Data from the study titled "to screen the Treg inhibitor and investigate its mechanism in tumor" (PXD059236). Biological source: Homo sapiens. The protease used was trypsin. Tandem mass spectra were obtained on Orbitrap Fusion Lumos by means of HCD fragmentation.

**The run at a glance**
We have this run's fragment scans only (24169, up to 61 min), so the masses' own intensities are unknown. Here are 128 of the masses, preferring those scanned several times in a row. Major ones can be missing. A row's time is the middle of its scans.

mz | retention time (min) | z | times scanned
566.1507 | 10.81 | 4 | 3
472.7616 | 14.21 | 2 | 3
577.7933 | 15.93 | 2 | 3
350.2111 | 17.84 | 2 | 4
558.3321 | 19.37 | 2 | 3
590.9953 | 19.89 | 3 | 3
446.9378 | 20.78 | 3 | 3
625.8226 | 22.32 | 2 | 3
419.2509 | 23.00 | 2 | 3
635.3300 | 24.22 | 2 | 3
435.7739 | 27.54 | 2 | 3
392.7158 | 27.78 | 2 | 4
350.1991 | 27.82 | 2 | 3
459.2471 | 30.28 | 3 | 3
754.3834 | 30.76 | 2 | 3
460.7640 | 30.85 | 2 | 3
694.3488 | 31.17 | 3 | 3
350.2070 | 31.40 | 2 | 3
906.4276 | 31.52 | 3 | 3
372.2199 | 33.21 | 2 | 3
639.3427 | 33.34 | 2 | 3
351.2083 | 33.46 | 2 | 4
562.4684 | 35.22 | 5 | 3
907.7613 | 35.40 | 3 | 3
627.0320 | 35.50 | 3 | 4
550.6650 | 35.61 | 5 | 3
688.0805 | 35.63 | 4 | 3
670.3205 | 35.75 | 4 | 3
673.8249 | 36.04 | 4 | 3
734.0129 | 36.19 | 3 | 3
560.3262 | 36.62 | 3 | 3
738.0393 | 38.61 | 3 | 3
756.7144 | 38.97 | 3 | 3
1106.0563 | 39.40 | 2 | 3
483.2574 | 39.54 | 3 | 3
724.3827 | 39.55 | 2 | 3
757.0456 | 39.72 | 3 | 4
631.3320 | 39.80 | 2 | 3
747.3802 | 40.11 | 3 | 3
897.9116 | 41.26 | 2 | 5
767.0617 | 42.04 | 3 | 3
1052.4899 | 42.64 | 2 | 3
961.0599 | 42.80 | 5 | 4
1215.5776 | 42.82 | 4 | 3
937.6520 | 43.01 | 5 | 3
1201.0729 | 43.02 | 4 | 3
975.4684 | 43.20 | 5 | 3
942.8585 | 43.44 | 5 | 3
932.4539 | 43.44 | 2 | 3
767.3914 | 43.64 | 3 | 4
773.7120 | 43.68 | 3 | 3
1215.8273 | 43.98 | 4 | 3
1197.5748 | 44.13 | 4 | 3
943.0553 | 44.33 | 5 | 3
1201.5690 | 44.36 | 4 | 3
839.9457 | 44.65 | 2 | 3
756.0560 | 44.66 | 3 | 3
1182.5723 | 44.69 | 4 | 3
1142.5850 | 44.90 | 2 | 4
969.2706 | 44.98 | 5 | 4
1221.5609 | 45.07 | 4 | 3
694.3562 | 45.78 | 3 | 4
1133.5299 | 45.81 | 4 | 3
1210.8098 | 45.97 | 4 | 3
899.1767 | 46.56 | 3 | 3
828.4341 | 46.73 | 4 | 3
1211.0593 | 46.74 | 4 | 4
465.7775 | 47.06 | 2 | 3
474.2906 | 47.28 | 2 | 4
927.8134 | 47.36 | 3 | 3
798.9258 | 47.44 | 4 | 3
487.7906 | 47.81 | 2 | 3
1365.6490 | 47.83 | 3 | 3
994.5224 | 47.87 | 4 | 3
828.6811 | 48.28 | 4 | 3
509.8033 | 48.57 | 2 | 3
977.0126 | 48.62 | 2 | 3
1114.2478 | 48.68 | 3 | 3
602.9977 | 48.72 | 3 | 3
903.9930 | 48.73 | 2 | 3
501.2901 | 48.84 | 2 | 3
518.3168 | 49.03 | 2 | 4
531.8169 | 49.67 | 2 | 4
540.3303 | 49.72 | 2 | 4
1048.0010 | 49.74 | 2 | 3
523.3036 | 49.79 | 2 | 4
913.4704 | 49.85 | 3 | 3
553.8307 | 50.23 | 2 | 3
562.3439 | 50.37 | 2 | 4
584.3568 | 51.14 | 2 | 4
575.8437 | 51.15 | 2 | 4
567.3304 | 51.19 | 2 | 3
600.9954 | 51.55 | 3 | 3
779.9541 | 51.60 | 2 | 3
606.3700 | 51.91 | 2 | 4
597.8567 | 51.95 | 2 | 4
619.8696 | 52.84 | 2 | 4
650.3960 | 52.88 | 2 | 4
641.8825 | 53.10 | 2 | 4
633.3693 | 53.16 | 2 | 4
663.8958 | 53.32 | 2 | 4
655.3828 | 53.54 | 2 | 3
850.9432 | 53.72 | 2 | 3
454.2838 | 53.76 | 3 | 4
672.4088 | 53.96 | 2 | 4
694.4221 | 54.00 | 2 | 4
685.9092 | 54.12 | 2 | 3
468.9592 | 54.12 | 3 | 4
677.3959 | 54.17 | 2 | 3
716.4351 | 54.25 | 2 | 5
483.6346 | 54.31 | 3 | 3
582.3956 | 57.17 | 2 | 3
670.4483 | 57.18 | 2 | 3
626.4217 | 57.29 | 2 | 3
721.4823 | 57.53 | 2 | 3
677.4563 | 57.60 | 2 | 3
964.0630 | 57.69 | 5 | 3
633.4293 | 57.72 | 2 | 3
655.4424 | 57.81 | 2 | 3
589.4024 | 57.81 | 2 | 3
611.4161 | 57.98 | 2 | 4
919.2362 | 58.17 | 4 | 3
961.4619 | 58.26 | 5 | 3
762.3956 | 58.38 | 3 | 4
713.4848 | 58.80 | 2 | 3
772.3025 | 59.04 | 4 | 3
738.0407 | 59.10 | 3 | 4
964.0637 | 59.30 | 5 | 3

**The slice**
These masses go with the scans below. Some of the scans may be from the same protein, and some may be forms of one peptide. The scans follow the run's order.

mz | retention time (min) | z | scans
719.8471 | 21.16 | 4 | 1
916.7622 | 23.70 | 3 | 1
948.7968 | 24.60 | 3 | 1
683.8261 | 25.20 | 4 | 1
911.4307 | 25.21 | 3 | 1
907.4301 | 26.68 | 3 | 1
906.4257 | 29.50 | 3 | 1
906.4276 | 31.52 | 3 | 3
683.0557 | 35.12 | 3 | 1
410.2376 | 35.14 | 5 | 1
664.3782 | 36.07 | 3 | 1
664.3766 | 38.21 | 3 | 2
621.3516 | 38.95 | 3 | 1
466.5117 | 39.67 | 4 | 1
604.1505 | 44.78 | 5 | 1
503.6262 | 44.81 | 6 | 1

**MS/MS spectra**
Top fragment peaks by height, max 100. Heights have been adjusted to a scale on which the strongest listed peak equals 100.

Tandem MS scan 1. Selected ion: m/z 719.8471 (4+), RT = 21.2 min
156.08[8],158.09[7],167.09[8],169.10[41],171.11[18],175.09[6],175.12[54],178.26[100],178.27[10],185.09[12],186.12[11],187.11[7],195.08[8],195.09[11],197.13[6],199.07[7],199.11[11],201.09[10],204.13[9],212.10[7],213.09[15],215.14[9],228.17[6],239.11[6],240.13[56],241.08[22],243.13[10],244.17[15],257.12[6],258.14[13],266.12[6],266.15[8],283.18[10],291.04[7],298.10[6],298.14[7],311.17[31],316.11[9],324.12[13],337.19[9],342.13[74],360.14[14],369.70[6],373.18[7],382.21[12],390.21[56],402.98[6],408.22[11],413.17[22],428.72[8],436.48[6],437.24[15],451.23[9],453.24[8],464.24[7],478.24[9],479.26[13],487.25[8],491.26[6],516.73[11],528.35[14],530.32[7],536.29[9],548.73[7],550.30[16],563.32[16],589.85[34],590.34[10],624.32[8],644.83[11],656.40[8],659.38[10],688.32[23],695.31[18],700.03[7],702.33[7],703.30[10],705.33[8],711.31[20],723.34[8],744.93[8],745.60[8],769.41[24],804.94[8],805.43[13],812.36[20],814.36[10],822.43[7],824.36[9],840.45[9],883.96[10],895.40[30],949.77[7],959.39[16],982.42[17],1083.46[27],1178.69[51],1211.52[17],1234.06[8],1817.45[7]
Peak annotations: 158.09: y_1-NH3, 175.12: y_1, 240.13: internal AVS-H2O, 258.14: internal AVS, 266.12: internal AGH, 369.70: b_6^2, 373.18: y_4-NH3, 390.21: y_4, 451.23: b_7^2, 478.24: b_8-NH3^2, 491.26: b_13^3, 536.29: b_9^2, 624.32: b_5-NH3, 695.31: y_6, 703.30: y_13^2, 824.36: y_7, 895.40: y_8, 982.42: y_9, 1083.46: y_10, 1211.52: y_11
Best match: KNNRQPYAVSELAGHQTSAESW[Dioxidation]GTGR [0.40]

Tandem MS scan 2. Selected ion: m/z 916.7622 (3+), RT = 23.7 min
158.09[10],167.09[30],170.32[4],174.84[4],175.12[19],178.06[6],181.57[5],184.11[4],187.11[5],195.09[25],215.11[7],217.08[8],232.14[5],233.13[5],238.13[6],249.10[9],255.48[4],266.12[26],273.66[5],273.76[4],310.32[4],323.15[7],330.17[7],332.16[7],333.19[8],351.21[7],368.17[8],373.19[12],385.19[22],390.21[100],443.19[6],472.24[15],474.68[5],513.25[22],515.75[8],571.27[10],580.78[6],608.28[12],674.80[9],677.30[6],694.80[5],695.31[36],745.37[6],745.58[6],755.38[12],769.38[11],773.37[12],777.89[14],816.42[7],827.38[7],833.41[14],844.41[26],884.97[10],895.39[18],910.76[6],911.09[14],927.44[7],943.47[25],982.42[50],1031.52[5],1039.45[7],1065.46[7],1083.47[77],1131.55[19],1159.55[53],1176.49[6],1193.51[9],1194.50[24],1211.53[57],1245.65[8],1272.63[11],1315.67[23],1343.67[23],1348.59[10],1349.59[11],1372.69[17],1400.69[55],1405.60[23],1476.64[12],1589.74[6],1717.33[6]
Peak annotations: 158.09: y_1-NH3, 167.09: internal GH-CO, 175.12: y_1, 187.11: internal VS, 195.09: internal GH, 215.11: y_2-NH3, 217.08: internal SE, 232.14: y_2, 238.13: internal HQ-CO, 266.12: internal HQ, 323.15: internal GHQ, 330.17: internal SEL, 332.16: internal PYA, 333.19: y_3, 368.17: b_3-NH3, 385.19: b_3, 390.21: y_4, 472.24: b_8^2, 513.25: b_4, 515.75: b_9^2, 571.27: b_10-H2O^2, 608.28: y_5, 674.80: y_12^2, 677.30: y_6-H2O, 694.80: y_13-NH3^2, 695.31: y_6, 745.37: a_6, 769.38: b_14^2, 773.37: b_6, 827.38: b_7-NH3, 833.41: b_15^2, 844.41: b_7, 895.39: y_8, 910.76: precursor-H2O^3, 911.09: precursor-NH3^3, 927.44: b_17^2, 943.47: b_8, 982.42: y_9, 1065.46: y_10-H2O, 1083.47: y_10, 1131.55: a_10, 1159.55: b_10, 1193.51: y_11-H2O, 1194.50: y_11-NH3, 1211.53: y_11, 1272.63: b_11, 1315.67: a_12, 1343.67: b_12, 1348.59: y_12, 1349.59: y_12+i, 1372.69: a_13, 1400.69: b_13, 1405.60: y_13, 1476.64: y_14, 1589.74: y_15
Best match: NNRQPYAVSELAGHQTSAESW[Dioxidation]GTGR [0.90]

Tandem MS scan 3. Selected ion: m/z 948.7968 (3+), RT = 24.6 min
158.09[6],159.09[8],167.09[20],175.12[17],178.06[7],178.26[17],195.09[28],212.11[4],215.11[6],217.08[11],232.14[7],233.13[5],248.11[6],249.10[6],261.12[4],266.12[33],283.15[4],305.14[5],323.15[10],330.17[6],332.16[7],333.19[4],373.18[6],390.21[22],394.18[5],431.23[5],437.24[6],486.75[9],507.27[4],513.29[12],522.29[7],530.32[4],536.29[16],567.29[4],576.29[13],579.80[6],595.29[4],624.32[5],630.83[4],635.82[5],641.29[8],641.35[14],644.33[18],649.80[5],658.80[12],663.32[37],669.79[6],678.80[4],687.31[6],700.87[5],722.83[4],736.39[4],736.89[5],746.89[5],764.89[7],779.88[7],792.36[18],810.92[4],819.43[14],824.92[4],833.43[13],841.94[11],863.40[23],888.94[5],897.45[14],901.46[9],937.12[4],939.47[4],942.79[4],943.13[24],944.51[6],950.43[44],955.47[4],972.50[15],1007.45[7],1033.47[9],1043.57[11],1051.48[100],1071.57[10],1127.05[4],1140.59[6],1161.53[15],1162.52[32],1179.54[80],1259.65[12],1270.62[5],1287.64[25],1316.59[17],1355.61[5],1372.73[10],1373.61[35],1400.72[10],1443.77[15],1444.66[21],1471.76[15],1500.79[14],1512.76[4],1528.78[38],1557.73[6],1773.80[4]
Relative to scan 2, this peptide measures about 96.10 Da heavier. Recurring here: scan 2's y_1, y_2, y_3 and y_4.
Peak annotations: 158.09: y_1-NH3, 159.09: imm(W), 167.09: internal GH-CO, 175.12: y_1, 195.09: internal GH, 215.11: y_2-NH3, 217.08: internal SE, 232.14: y_2, 233.13: internal PY-CO, 261.12: internal PY, 266.12: internal HQ, 323.15: internal GHQ, 330.17: internal SEL, 332.16: y_6^2, 333.19: y_3, 373.18: y_4-NH3, 390.21: y_4, 394.18: internal AGHQ, 431.23: internal PYAV, 486.75: b_8^2, 513.29: b_4, 536.29: b_9^2, 576.29: y_5, 579.80: b_10^2, 624.32: b_5-NH3, 641.35: b_5, 644.33: b_11^2, 649.80: y_12-H2O^2, 658.80: y_12^2, 663.32: y_6, 678.80: y_13-NH3^2, 687.31: y_13^2, 700.87: b_12^2, 722.83: y_14^2, 736.39: b_13^2, 736.89: b_13^2+i, 764.89: b_14^2, 792.36: y_7, 824.92: b_15-NH3^2, 833.43: b_15^2, 863.40: y_8, 888.94: b_16-NH3^2, 897.45: b_16^2, 901.46: b_7, 939.47: b_17-NH3^2, 942.79: precursor-H2O^3, 943.13: precursor-NH3^3, 944.51: a_8, 950.43: y_9, 955.47: b_8-NH3, 972.50: b_8, 1033.47: y_10-H2O, 1043.57: a_9, 1051.48: y_10, 1071.57: b_9, 1140.59: b_10-H2O, 1161.53: y_11-H2O, 1162.52: y_11-NH3, 1179.54: y_11, 1259.65: a_11, 1270.62: b_11-NH3, 1287.64: b_11, 1316.59: y_12, 1355.61: y_13-H2O, 1372.73: a_12, 1373.61: y_13, 1400.72: b_12, 1443.77: a_13, 1444.66: y_14, 1471.76: b_13, 1500.79: a_14, 1528.78: b_14, 1557.73: y_15, 1773.80: y_17
Best match: KNNRQPYAVSELAGHQTSAESWGTGR [0.99]

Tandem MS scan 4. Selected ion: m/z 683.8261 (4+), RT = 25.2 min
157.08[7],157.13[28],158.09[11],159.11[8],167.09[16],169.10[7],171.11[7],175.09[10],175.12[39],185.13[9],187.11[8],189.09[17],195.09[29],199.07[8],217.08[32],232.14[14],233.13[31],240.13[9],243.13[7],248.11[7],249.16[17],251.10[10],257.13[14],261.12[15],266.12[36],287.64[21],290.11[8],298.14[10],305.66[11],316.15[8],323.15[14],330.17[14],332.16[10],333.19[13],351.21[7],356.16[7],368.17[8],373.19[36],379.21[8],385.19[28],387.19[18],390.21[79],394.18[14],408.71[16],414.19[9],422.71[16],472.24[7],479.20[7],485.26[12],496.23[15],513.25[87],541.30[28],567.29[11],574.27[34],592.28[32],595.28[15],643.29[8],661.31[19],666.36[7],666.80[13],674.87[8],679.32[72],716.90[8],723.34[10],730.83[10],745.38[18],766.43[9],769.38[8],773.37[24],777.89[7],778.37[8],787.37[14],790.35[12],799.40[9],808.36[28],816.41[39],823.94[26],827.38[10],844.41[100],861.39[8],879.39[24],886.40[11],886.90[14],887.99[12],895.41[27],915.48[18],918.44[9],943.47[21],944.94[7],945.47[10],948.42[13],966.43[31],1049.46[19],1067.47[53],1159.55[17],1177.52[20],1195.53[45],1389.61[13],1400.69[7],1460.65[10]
Relative to scan 2, the neutral mass is about 15.99 Da lighter. Shared peaks include that scan's b_8^2, b_10, b_13, b_14^2, y_1, y_2, y_3 and y_4. Moved by the same mass: that scan's y_5 to 592.28, y_6 to 679.32, y_8 to 879.39, y_9 to 966.43, y_10 to 1067.47.
Peak annotations: 157.13: internal LA-CO, 158.09: y_1-NH3, 159.11: internal VS-CO, 167.09: internal GH-CO, 169.10: internal VS-H2O, 171.11: internal AV, 175.12: y_1, 185.13: internal LA, 187.11: internal VS, 189.09: internal TS, 195.09: internal GH, 199.07: internal SE-H2O, 217.08: internal SE, 232.14: y_2, 233.13: internal PY-CO, 243.13: internal EL, 257.13: b_4^2, 261.12: internal PY, 266.12: internal HQ, 287.64: y_5-H2O^2, 290.11: internal SW[Oxidation], 298.14: internal VSE-H2O, 305.66: b_5^2, 316.15: internal VSE, 323.15: internal GHQ, 330.17: internal SEL, 332.16: internal PYA, 333.19: y_3, 368.17: b_3-NH3, 379.21: internal LAGH, 385.19: b_3, 387.19: b_6^2, 390.21: y_4, 394.18: internal AGHQ, 414.19: b_7-NH3^2, 422.71: b_7^2, 472.24: b_8^2, 485.26: a_4, 496.23: b_4-NH3, 513.25: b_4, 574.27: y_5-H2O, 592.28: y_5, 661.31: y_6-H2O, 666.80: y_12^2, 679.32: y_6, 730.83: y_14^2, 745.38: a_6, 769.38: b_14^2, 773.37: b_6, 778.37: y_15-H2O^2, 787.37: y_15^2, 790.35: y_7-H2O, 808.36: y_7, 816.41: a_7, 827.38: b_7-NH3, 844.41: b_7, 861.39: y_8-H2O, 879.39: y_8, 886.40: y_17-H2O^2, 886.90: y_17-NH3^2, 895.41: y_17^2, 915.48: a_8, 918.44: b_17-H2O^2, 943.47: b_8, 944.94: y_18^2, 948.42: y_9-H2O, 966.43: y_9, 1049.46: y_10-H2O, 1067.47: y_10, 1159.55: b_10, 1177.52: y_11-H2O, 1195.53: y_11, 1389.61: y_13, 1400.69: b_13, 1460.65: y_14
Best match: NNRQPYAVSELAGHQTSAESW[Oxidation]GTGR [0.75]

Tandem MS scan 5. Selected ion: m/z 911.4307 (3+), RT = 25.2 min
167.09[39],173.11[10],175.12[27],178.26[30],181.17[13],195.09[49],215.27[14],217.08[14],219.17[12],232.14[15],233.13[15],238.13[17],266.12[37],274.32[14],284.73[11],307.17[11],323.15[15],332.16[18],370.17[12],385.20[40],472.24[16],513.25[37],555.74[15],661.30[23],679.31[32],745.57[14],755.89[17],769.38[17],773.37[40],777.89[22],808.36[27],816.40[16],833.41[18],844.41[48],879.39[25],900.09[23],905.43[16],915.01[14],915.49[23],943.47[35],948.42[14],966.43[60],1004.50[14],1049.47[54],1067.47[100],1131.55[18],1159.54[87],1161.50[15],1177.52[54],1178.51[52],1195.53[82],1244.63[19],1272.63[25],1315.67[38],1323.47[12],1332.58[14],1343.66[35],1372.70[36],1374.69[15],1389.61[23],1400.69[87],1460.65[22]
Relative to scan 2, the neutral mass is about 15.99 Da lighter. Shared peaks include that scan's b_10, b_11, b_12, b_13, b_14^2, b_15^2, y_1 and y_2. Shifted by that mass: scan 2's y_6 to 679.31, y_8 to 879.39, y_9 to 966.43, y_10 to 1067.47, y_11 to 1195.53.
Peak annotations: 167.09: internal GH-CO, 175.12: y_1, 195.09: internal GH, 217.08: internal SE, 232.14: y_2, 238.13: internal HQ-CO, 266.12: internal HQ, 323.15: internal GHQ, 332.16: internal PYA, 385.20: b_3, 472.24: b_8^2, 513.25: b_4, 661.30: y_6-H2O, 679.31: y_6, 769.38: b_14^2, 773.37: b_6, 808.36: y_7, 833.41: b_15^2, 844.41: b_7, 879.39: y_8, 905.43: precursor-H2O^3, 943.47: b_8, 948.42: y_9-H2O, 966.43: y_9, 1049.47: y_10-H2O, 1067.47: y_10, 1131.55: a_10, 1159.54: b_10, 1177.52: y_11-H2O, 1178.51: y_11-NH3, 1195.53: y_11, 1244.63: a_11, 1272.63: b_11, 1315.67: a_12, 1332.58: y_12, 1343.66: b_12, 1372.70: a_13, 1389.61: y_13, 1400.69: b_13, 1460.65: y_14
Best match: NNRQPYAVSELAGHQTSAESW[Oxidation]GTGR [0.70]

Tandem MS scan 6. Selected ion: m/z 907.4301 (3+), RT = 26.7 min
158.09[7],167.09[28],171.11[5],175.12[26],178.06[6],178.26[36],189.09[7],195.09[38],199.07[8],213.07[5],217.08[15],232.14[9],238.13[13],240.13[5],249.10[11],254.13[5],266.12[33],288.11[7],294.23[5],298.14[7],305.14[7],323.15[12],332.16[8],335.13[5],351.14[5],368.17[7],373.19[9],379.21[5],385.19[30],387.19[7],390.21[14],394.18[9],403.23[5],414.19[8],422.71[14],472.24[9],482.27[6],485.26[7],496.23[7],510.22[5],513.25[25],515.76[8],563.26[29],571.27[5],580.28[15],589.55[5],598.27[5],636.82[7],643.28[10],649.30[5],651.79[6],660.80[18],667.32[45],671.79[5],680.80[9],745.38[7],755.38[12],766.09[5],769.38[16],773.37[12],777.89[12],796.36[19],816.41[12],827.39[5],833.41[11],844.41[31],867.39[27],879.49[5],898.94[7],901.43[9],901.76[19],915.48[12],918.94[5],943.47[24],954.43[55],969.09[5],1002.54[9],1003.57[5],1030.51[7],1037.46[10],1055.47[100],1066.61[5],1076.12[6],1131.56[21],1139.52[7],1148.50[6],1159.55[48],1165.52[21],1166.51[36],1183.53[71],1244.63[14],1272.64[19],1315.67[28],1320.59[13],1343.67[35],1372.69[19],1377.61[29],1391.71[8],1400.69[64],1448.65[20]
Compared with scan 2, this peptide measures about 28.00 Da lighter. Recurring here: scan 2's b_11, b_12, b_13, b_14^2, b_15^2, y_1, y_2 and y_4. Moved by the same mass: scan 2's y_5 to 580.28, y_6 to 667.32, y_8 to 867.39, y_9 to 954.43, y_10 to 1055.47.
Peak annotations: 158.09: y_1-NH3, 167.09: internal GH-CO, 171.11: internal AV, 175.12: y_1, 189.09: internal TS, 195.09: internal GH, 199.07: internal SE-H2O, 217.08: internal SE, 232.14: y_2, 238.13: internal HQ-CO, 266.12: internal HQ, 323.15: internal GHQ, 332.16: internal PYA, 335.13: internal SW[Trp->Kynurenin]G, 368.17: b_3-NH3, 379.21: internal LAGH, 385.19: b_3, 387.19: b_6^2, 390.21: y_4, 394.18: internal AGHQ, 414.19: b_7-NH3^2, 422.71: b_7^2, 472.24: b_8^2, 485.26: a_4, 496.23: b_4-NH3, 513.25: b_4, 515.76: b_9^2, 563.26: y_5-NH3, 571.27: b_10-H2O^2, 580.28: y_5, 636.82: b_11^2, 649.30: y_6-H2O, 651.79: y_12-H2O^2, 660.80: y_12^2, 667.32: y_6, 680.80: y_13-NH3^2, 745.38: a_6, 769.38: b_14^2, 773.37: b_6, 796.36: y_7, 816.41: a_7, 833.41: b_15^2, 844.41: b_7, 867.39: y_8, 901.43: precursor-H2O^3, 901.76: precursor-NH3^3, 915.48: a_8, 918.94: b_17-NH3^2, 943.47: b_8, 954.43: y_9, 1030.51: b_9, 1037.46: y_10-H2O, 1055.47: y_10, 1131.56: a_10, 1159.55: b_10, 1165.52: y_11-H2O, 1166.51: y_11-NH3, 1183.53: y_11, 1244.63: a_11, 1272.64: b_11, 1315.67: a_12, 1320.59: y_12, 1343.67: b_12, 1372.69: a_13, 1377.61: y_13, 1400.69: b_13, 1448.65: y_14
Best match: NNRQPYAVSELAGHQTSAESW[Trp->Kynurenin]GTGR [0.90]

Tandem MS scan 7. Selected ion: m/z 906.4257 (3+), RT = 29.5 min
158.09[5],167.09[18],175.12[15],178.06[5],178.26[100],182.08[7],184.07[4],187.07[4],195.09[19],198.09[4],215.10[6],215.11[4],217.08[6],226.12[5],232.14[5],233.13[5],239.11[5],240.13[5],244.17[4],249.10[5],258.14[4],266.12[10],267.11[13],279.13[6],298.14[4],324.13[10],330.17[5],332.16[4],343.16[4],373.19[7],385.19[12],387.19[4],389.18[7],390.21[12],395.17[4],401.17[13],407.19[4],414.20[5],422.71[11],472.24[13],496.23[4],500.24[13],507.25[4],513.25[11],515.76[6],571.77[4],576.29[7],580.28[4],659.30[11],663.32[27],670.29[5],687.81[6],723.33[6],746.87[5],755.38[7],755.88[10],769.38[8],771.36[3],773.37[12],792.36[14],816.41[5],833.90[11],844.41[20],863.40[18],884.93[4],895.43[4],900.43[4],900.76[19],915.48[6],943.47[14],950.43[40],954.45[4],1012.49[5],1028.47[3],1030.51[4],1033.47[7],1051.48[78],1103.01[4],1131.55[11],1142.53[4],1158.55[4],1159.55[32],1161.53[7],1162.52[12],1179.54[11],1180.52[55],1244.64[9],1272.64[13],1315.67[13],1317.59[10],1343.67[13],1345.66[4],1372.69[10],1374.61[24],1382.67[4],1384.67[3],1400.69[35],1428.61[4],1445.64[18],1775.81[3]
Compared with scan 6, this peptide measures about 3.01 Da lighter. Recurring here: scan 6's b_10, b_11, b_12, b_13, b_14^2, y_1, y_2 and y_4. Moved by the same mass, divided by the ion's charge: scan 6's y_11 to 1180.52, y_12 to 1317.59, y_12^2 to 659.30, y_13 to 1374.61, y_14 to 1445.64.
Peak annotations: 158.09: y_1-NH3, 167.09: internal GH-CO, 175.12: y_1, 195.09: internal GH, 215.11: y_2-NH3, 217.08: internal SE, 226.12: internal QP, 232.14: y_2, 239.11: internal HQ[Deamidated]-CO, 240.13: internal AVS-H2O, 258.14: internal AVS, 266.12: internal AGH, 267.11: internal HQ[Deamidated], 324.13: internal GHQ[Deamidated], 330.17: internal SEL, 332.16: y_6^2, 385.19: b_3, 387.19: b_6^2, 389.18: internal QPY, 390.21: y_4, 395.17: internal AGHQ[Deamidated], 414.20: b_7-NH3^2, 422.71: b_7^2, 472.24: b_8^2, 496.23: b_4-NH3, 513.25: b_4, 515.76: b_9^2, 576.29: y_5, 580.28: b_10^2, 659.30: y_12^2, 663.32: y_6, 687.81: y_13^2, 723.33: y_14^2, 769.38: b_14^2, 771.36: y_15-NH3^2, 773.37: b_6, 792.36: y_7, 816.41: a_7, 833.90: b_15^2, 844.41: b_7, 863.40: y_8, 900.43: precursor-H2O^3, 900.76: precursor-NH3^3, 915.48: a_8, 943.47: b_8, 950.43: y_9, 954.45: b_18-H2O^2, 1012.49: b_9-H2O, 1030.51: b_9, 1033.47: y_10-H2O, 1051.48: y_10, 1103.01: y_21^2, 1131.55: a_10, 1159.55: b_10, 1162.52: y_11-H2O, 1180.52: y_11, 1244.64: a_11, 1272.64: b_11, 1315.67: a_12, 1317.59: y_12, 1343.67: b_12, 1372.69: a_13, 1374.61: y_13, 1382.67: b_13-H2O, 1400.69: b_13, 1428.61: y_14-NH3, 1445.64: y_14
Best match: NNRQPYAVSELAGHQ[Deamidated]TSAESWGTGR [0.98]

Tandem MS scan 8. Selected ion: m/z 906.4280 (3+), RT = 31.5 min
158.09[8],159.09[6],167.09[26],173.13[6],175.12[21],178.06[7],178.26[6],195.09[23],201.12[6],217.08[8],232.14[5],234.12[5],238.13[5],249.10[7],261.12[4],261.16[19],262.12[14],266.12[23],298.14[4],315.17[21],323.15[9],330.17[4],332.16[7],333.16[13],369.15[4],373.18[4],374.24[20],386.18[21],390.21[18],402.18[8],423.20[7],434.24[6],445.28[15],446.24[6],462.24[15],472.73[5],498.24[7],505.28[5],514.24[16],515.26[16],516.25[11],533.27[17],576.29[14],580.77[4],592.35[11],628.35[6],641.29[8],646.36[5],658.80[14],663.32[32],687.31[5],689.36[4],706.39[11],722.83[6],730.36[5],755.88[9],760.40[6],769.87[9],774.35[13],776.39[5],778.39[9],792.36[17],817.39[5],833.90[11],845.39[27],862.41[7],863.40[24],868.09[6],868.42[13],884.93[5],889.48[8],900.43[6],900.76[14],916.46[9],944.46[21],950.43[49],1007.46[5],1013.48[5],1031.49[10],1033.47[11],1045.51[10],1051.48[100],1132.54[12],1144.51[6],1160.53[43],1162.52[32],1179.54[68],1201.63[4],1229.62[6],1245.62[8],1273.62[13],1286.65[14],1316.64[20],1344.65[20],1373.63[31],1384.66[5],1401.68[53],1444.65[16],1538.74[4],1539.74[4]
The same precursor as scan 7, but 2 min later. A modification may sit on another residue here, which would move the fragments between the two sites. The peaks in common include that scan's y_4, y_5, y_6, y_6^2, y_7, y_8, y_9 and y_10.
Peak annotations: 158.09: y_1-NH3, 159.09: imm(W), 167.09: internal GH-CO, 175.12: y_1, 195.09: internal GH, 217.08: internal SE, 232.14: y_2, 238.13: internal HQ-CO, 261.12: internal PY, 266.12: internal HQ, 323.15: internal GHQ, 330.17: internal SEL, 332.16: y_6^2, 369.15: b_3-NH3, 373.18: y_4-NH3, 386.18: b_3, 390.21: y_4, 402.18: internal WGTG, 423.20: b_7^2, 472.73: b_8^2, 514.24: b_4, 516.25: b_9^2, 576.29: y_5, 580.77: b_10^2, 658.80: y_12^2, 663.32: y_6, 687.31: y_13^2, 722.83: y_14^2, 769.87: b_14^2, 774.35: b_6, 792.36: y_7, 817.39: a_7, 833.90: b_15^2, 845.39: b_7, 863.40: y_8, 900.43: precursor-H2O^3, 900.76: precursor-NH3^3, 916.46: a_8, 944.46: b_8, 950.43: y_9, 1013.48: b_9-H2O, 1031.49: b_9, 1033.47: y_10-H2O, 1051.48: y_10, 1132.54: a_10, 1160.53: b_10, 1162.52: y_11-NH3, 1179.54: y_11, 1245.62: a_11, 1273.62: b_11, 1344.65: b_12, 1384.66: b_13-NH3, 1401.68: b_13, 1444.65: y_14, 1538.74: b_14, 1539.74: y_15-H2O
Best match: NN[Deamidated]RQPYAVSELAGHQTSAESWGTGR [0.50] or N[Deamidated]NRQPYAVSELAGHQTSAESWGTGR [0.45]
The doubt is over which residue is modified.

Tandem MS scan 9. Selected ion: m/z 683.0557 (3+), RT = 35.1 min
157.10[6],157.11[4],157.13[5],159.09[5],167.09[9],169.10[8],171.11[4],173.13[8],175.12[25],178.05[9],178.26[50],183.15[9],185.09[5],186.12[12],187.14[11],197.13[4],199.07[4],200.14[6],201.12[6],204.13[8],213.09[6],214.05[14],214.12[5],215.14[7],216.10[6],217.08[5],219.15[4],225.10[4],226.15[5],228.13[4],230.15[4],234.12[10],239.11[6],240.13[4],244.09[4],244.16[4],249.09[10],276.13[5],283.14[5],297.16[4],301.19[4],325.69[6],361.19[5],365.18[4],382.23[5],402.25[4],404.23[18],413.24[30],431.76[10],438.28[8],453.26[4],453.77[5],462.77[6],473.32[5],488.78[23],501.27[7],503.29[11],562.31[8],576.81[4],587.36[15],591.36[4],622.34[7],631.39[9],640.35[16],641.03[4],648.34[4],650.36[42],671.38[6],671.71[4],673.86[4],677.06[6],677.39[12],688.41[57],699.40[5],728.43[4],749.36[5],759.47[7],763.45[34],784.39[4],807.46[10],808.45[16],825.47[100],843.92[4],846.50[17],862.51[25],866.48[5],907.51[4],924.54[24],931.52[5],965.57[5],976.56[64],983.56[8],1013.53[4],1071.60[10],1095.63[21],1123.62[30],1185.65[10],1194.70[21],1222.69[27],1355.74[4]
Peak annotations: nothing assigned
Best match: unassigned

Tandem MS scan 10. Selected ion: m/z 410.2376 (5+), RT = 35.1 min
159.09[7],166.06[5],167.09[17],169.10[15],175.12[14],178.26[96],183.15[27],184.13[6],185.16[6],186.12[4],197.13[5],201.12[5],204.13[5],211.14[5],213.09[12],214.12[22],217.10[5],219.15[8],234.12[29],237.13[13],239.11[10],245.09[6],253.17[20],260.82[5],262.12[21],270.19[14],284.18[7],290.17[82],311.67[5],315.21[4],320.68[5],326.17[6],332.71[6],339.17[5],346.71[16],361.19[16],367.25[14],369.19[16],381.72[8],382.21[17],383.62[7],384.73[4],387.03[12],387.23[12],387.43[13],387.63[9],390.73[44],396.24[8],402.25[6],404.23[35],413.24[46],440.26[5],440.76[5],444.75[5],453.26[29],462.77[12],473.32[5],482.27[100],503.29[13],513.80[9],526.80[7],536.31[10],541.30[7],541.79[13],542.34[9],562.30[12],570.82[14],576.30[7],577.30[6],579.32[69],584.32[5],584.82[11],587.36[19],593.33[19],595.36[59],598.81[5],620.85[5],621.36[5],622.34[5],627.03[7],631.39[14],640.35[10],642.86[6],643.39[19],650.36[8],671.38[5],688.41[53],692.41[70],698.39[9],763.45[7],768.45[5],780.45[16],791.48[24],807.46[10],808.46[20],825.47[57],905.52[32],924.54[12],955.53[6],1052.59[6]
Peak annotations: nothing assigned
Best match: not identified

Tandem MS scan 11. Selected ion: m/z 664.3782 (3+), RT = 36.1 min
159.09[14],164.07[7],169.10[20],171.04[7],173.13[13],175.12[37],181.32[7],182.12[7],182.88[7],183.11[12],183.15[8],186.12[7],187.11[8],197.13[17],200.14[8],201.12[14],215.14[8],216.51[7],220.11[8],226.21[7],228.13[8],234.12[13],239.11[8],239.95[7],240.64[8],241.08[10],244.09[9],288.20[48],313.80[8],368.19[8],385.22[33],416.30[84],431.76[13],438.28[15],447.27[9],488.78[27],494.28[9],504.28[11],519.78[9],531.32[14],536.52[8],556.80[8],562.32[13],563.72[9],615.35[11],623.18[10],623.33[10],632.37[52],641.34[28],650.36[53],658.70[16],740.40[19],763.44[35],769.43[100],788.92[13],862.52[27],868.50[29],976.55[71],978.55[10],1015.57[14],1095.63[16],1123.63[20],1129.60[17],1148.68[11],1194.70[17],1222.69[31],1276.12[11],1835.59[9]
Peak annotations: 169.10: b_2, 200.14: y_3-NH3^2, 239.11: internal HT, 385.22: y_6^2, 416.30: y_3, 431.76: b_8^2, 438.28: b_4, 488.78: b_9^2, 531.32: y_4, 556.80: y_9-NH3^2, 562.32: b_10^2, 615.35: y_5-NH3, 632.37: y_5, 650.36: b_6, 658.70: precursor-NH3^3, 763.44: b_7, 769.43: y_6, 862.52: b_8, 868.50: y_7, 976.55: b_9, 1015.57: y_8, 1095.63: a_10, 1123.63: b_10, 1129.60: y_9, 1194.70: a_11, 1222.69: b_11
Best match: APIRPDIVNFVHTN[Deamidated]LRK [0.98]

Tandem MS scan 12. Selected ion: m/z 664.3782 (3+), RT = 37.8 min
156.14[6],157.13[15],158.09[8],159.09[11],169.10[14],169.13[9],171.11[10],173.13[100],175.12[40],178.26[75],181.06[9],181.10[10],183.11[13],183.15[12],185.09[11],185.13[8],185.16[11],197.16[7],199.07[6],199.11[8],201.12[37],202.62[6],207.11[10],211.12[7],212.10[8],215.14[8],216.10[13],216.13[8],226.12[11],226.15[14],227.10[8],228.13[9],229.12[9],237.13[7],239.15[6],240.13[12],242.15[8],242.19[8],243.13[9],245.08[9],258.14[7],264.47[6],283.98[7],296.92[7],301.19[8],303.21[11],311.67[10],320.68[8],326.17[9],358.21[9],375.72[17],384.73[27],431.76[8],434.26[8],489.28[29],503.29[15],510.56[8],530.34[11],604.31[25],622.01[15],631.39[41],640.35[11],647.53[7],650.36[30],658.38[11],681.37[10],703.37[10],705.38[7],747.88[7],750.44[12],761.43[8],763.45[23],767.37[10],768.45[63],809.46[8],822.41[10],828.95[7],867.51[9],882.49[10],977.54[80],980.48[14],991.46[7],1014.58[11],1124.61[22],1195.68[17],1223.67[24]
Same precursor as scan 11, but 2 min later. A modification may sit on another residue here, which would move the fragments between the two sites. The peaks in common include that scan's b_2, b_6, b_7 and b_8^2.
Peak annotations: 169.10: b_2, 303.21: y_2, 326.17: internal PDI, 375.72: y_6-H2O^2, 384.73: y_6^2, 431.76: b_8^2, 434.26: y_7^2, 489.28: b_9^2, 530.34: y_4, 631.39: y_5, 650.36: b_6, 658.38: precursor-H2O^3, 750.44: y_6-H2O, 763.45: b_7, 768.45: y_6, 867.51: y_7, 977.54: b_9, 1014.58: y_8, 1124.61: b_10, 1195.68: a_11, 1223.67: b_11
Best match: APIRPDIVN[Deamidated]FVHTNLRK [0.99]

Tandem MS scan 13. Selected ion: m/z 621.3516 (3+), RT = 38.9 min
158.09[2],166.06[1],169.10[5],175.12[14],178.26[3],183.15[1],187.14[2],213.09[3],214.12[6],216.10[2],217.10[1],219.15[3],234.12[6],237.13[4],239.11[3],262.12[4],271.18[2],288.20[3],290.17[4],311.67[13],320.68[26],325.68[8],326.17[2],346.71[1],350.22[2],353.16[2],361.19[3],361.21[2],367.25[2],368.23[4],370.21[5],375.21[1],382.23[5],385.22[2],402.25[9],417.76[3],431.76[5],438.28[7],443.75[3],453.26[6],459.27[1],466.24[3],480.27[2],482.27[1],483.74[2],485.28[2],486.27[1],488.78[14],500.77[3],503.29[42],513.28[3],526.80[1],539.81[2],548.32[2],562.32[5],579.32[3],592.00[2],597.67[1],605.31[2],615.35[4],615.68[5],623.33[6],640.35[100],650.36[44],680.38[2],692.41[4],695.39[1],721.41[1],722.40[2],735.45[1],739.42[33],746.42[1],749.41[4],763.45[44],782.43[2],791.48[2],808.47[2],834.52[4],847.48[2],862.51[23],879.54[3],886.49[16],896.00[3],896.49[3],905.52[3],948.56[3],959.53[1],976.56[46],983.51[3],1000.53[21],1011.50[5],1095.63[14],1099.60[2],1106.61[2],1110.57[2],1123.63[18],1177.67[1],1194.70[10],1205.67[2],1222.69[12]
Against scan 11, the neutral mass is about 129.08 Da lighter. The peaks in common include that scan's b_7, b_8, b_8^2, b_9, b_9^2, b_10, b_10^2 and b_11. Shifted by that mass, divided by the ion's charge: scan 11's y_4 to 402.25 (y_3 here), y_5 to 503.29 (y_4 here), y_6 to 640.35 (y_5 here), y_6^2 to 320.68 (y_5^2 here), y_7 to 739.42 (y_6 here).
Peak annotations: 158.09: y_1-NH3, 169.10: b_2, 175.12: y_1, 213.09: internal PD, 214.12: internal VN, 216.10: internal TN, 234.12: internal NF-CO, 237.13: internal VH, 239.11: internal HT, 262.12: internal NF, 271.18: y_2-NH3, 288.20: y_2, 311.67: y_5-H2O^2, 320.68: y_5^2, 325.68: b_6^2, 326.17: internal PDI, 353.16: internal HTN, 361.19: internal VNF, 361.21: y_6-H2O^2, 367.25: internal PIR, 370.21: y_6^2, 382.23: b_7^2, 385.22: y_3-NH3, 402.25: y_3, 431.76: b_8^2, 438.28: b_4, 443.75: y_7^2, 466.24: internal HTNL, 480.27: b_9-NH3^2, 482.27: internal IRPD, 485.28: y_4-H2O, 486.27: y_4-NH3, 488.78: b_9^2, 500.77: y_8^2, 503.29: y_4, 562.32: b_10^2, 579.32: internal PIRPD, 597.67: y_15^3, 615.35: precursor-H2O^3, 615.68: precursor-NH3^3, 623.33: y_5-NH3, 640.35: y_5, 650.36: b_6, 680.38: b_12^2, 692.41: internal PIRPDI, 721.41: y_6-H2O, 722.40: y_6-NH3, 735.45: a_7, 739.42: y_6, 746.42: b_7-NH3, 763.45: b_7, 782.43: y_13-NH3^2, 834.52: a_8, 847.48: y_14^2, 862.51: b_8, 886.49: y_7, 896.00: y_15^2, 948.56: a_9, 959.53: b_9-NH3, 976.56: b_9, 983.51: y_8-NH3, 1000.53: y_8, 1095.63: a_10, 1099.60: y_9, 1106.61: b_10-NH3, 1123.63: b_10, 1194.70: a_11, 1205.67: b_11-NH3, 1222.69: b_11
Best match: APIRPDIVNFVHTNLR [0.99]

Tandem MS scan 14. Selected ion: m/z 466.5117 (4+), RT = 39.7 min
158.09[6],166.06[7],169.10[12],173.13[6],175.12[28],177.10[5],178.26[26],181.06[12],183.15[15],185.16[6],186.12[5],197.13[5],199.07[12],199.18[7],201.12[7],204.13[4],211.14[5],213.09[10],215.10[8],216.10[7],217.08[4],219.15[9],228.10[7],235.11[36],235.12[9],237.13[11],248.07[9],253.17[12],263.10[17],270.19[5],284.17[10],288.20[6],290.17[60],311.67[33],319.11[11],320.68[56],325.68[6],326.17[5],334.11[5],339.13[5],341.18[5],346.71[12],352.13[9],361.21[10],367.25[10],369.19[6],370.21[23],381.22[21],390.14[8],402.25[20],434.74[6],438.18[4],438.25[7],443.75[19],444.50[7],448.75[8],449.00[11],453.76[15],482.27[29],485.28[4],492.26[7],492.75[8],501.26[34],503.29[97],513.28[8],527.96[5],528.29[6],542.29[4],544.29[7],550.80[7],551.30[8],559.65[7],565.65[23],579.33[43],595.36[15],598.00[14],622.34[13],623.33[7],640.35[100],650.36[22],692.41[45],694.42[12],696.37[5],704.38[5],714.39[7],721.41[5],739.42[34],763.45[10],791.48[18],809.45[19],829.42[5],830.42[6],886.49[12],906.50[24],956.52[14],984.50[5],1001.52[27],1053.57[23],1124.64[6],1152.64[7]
Against scan 13, the neutral mass is about 0.98 Da heavier. Recurring here: that scan's y_3, y_4, y_5, y_5^2, y_6, y_6^2, y_7 and y_7^2. Shifted by that mass, divided by the ion's charge: that scan's y_8 to 1001.52, y_8^2 to 501.26, y_15^3 to 598.00.
Peak annotations: 158.09: y_1-NH3, 169.10: b_2, 175.12: y_1, 183.15: internal PI-CO, 211.14: internal PI, 213.09: internal PD, 215.10: internal VN[Deamidated], 216.10: internal TN, 235.11: internal N[Deamidated]F-CO, 237.13: internal VH, 263.10: internal N[Deamidated]F, 270.19: y_2-H2O, 288.20: y_2, 311.67: y_5-H2O^2, 320.68: y_5^2, 325.68: b_6^2, 326.17: internal PDI, 361.21: y_6-H2O^2, 367.25: internal PIR, 369.19: internal RPD, 370.21: y_6^2, 402.25: y_3, 434.74: y_7-H2O^2, 443.75: y_7^2, 448.75: y_15^4, 449.00: y_15^4+i, 482.27: internal IRPD, 485.28: y_4-H2O, 492.26: y_8-H2O^2, 492.75: y_8-NH3^2, 501.26: y_8^2, 503.29: y_4, 527.96: y_13^3, 528.29: y_13^3+i, 550.80: y_9^2, 551.30: y_9^2+i, 565.65: y_14^3, 579.33: internal PIRPD, 598.00: y_15^3, 622.34: y_5-H2O, 623.33: y_5-NH3, 640.35: y_5, 650.36: b_6, 692.41: internal PIRPDI, 721.41: y_6-H2O, 739.42: y_6, 763.45: b_7, 886.49: y_7, 984.50: y_8-NH3, 1001.52: y_8
Best match: APIRPDIVN[Deamidated]FVHTNLR [0.99]

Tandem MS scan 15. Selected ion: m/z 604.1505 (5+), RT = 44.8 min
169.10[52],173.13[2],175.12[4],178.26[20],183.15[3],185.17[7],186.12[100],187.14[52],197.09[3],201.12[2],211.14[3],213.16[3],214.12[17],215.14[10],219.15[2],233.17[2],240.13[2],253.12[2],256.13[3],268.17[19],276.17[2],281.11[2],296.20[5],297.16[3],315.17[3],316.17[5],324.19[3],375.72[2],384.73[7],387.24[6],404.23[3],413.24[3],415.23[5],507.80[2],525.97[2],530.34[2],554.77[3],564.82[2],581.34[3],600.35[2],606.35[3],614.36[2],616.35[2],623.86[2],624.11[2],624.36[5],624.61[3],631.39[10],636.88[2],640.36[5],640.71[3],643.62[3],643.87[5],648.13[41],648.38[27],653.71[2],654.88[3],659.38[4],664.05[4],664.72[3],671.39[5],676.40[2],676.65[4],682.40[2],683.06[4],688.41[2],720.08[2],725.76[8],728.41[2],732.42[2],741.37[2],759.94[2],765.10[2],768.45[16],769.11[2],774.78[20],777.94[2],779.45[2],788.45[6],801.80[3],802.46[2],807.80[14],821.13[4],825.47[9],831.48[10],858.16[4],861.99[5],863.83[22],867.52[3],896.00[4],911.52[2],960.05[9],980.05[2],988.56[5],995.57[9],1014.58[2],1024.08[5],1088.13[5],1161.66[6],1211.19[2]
Compared with scan 12, the neutral mass is about 1025.60 Da heavier. The peaks in common include scan 12's y_4, y_5, y_6, y_6^2, y_7 and y_8.
Peak annotations: 169.10: internal PA, 173.13: internal VT-CO, 183.15: internal LP-CO, 185.17: internal IV-CO, 186.12: a_2, 187.14: internal TL-CO, 197.09: b_2-NH3, 201.12: internal VT, 211.14: internal LP, 213.16: internal IV, 214.12: b_2, 215.14: internal TL, 268.17: internal PAV, 297.16: b_3-H2O, 315.17: b_3, 375.72: y_6-H2O^2, 384.73: y_6^2, 404.23: internal FK[Carbamidomethyl]A, 415.23: internal PAVF, 507.80: y_8^2, 530.34: y_4, 564.82: y_9^2, 581.34: y_25^5, 600.35: internal PAVFK[Carbamidomethyl], 631.39: y_5, 664.05: y_17^3, 671.39: internal PAVFK[Carbamidomethyl]A, 725.76: y_18^3, 728.41: y_12^2, 768.45: y_6, 774.78: y_19^3, 807.80: y_20^3, 831.48: y_21^3, 863.83: y_22^3, 867.52: y_7, 911.52: y_15^2, 960.05: y_16^2, 995.57: y_17^2, 1014.58: y_8, 1088.13: y_18^2, 1161.66: y_19^2, 1211.19: y_20^2
Best match: NVTLPAVFK[Carbamidomethyl]APIRPDIVNFVHTNLRK [0.70]

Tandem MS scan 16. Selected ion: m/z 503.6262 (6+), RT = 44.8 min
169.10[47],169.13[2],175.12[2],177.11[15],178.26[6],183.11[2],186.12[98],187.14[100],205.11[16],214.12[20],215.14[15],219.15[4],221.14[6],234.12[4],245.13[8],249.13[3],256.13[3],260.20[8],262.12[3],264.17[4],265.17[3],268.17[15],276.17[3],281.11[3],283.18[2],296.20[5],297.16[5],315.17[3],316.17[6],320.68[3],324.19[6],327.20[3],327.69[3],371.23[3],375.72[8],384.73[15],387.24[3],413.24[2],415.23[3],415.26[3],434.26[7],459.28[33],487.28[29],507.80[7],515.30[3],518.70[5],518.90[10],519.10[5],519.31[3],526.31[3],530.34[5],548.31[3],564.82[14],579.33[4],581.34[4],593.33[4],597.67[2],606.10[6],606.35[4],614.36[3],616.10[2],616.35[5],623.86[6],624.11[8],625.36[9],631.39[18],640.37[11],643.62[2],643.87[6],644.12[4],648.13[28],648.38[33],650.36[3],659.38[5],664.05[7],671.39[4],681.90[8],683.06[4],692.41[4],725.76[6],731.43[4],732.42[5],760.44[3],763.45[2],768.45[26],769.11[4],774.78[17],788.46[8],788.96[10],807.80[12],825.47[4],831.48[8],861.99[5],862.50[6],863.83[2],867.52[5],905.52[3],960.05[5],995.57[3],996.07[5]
Compared with scan 12, this peptide measures about 1025.60 Da heavier. Shared peaks include that scan's y_4, y_5, y_6, y_6^2, y_7 and y_7^2.
Peak annotations: 186.12: a_2, 214.12: b_2, 268.17: internal PAV, 297.16: b_3-H2O, 315.17: b_3, 327.20: internal IVN, 375.72: y_6-H2O^2, 384.73: y_6^2, 415.23: internal PAVF, 434.26: y_7^2, 507.80: y_8^2, 530.34: y_4, 564.82: y_9^2, 579.33: internal PIRPD, 631.39: y_5, 640.37: y_16^3, 664.05: y_17^3, 671.39: internal PAVFK[Carbamidomethyl]A, 692.41: internal PIRPDI, 725.76: y_18^3, 768.45: y_6, 774.78: y_19^3, 807.80: y_20^3, 831.48: y_21^3, 863.83: y_22^3, 867.52: y_7, 960.05: y_16^2, 995.57: y_17^2, 996.07: y_17^2+i
Best match: NVTLPAVFK[Carbamidomethyl]APIRPDIVNFVHTNLRK [0.80]

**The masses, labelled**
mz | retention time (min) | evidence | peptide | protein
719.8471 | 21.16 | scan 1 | KNNRQPYAVSELAGHQTSAESW[Dioxidation]GTGR (only a guess) | RPL4, if the peptide is right
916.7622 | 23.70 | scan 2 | NNRQPYAVSELAGHQTSAESW[Dioxidation]GTGR | RPL4
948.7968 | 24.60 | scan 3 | KNNRQPYAVSELAGHQTSAESWGTGR | RPL4
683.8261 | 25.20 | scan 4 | NNRQPYAVSELAGHQTSAESW[Oxidation]GTGR (uncertain) | RPL4, if the peptide is right
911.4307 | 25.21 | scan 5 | NNRQPYAVSELAGHQTSAESW[Oxidation]GTGR (uncertain) | RPL4, if the peptide is right
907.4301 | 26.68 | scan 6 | NNRQPYAVSELAGHQTSAESW[Trp->Kynurenin]GTGR | RPL4
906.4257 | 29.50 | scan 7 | NNRQPYAVSELAGHQ[Deamidated]TSAESWGTGR | RPL4
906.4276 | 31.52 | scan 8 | NN[Deamidated]RQPYAVSELAGHQTSAESWGTGR (site uncertain) | RPL4
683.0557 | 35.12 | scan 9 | no label | -
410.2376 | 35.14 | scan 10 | no label | -
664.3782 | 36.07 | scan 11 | APIRPDIVNFVHTN[Deamidated]LRK | RPL4
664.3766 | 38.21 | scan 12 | APIRPDIVN[Deamidated]FVHTNLRK | RPL4
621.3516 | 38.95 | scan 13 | APIRPDIVNFVHTNLR | RPL4
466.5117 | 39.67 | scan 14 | APIRPDIVN[Deamidated]FVHTNLR | RPL4
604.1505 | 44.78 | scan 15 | NVTLPAVFK[Carbamidomethyl]APIRPDIVNFVHTNLRK (uncertain) | RPL4, if the peptide is right
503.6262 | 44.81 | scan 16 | NVTLPAVFK[Carbamidomethyl]APIRPDIVNFVHTNLRK (uncertain) | RPL4, if the peptide is right

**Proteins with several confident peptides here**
- Scans 2, 3, 6, 7, 8, 11, 12, 13 and 14: 4 peptides of Large ribosomal subunit protein uL4 (RPL4, P36578). These scans cover residues 30-71 of its 427 residues. Scans 1, 4, 5, 15 and 16 may belong here too.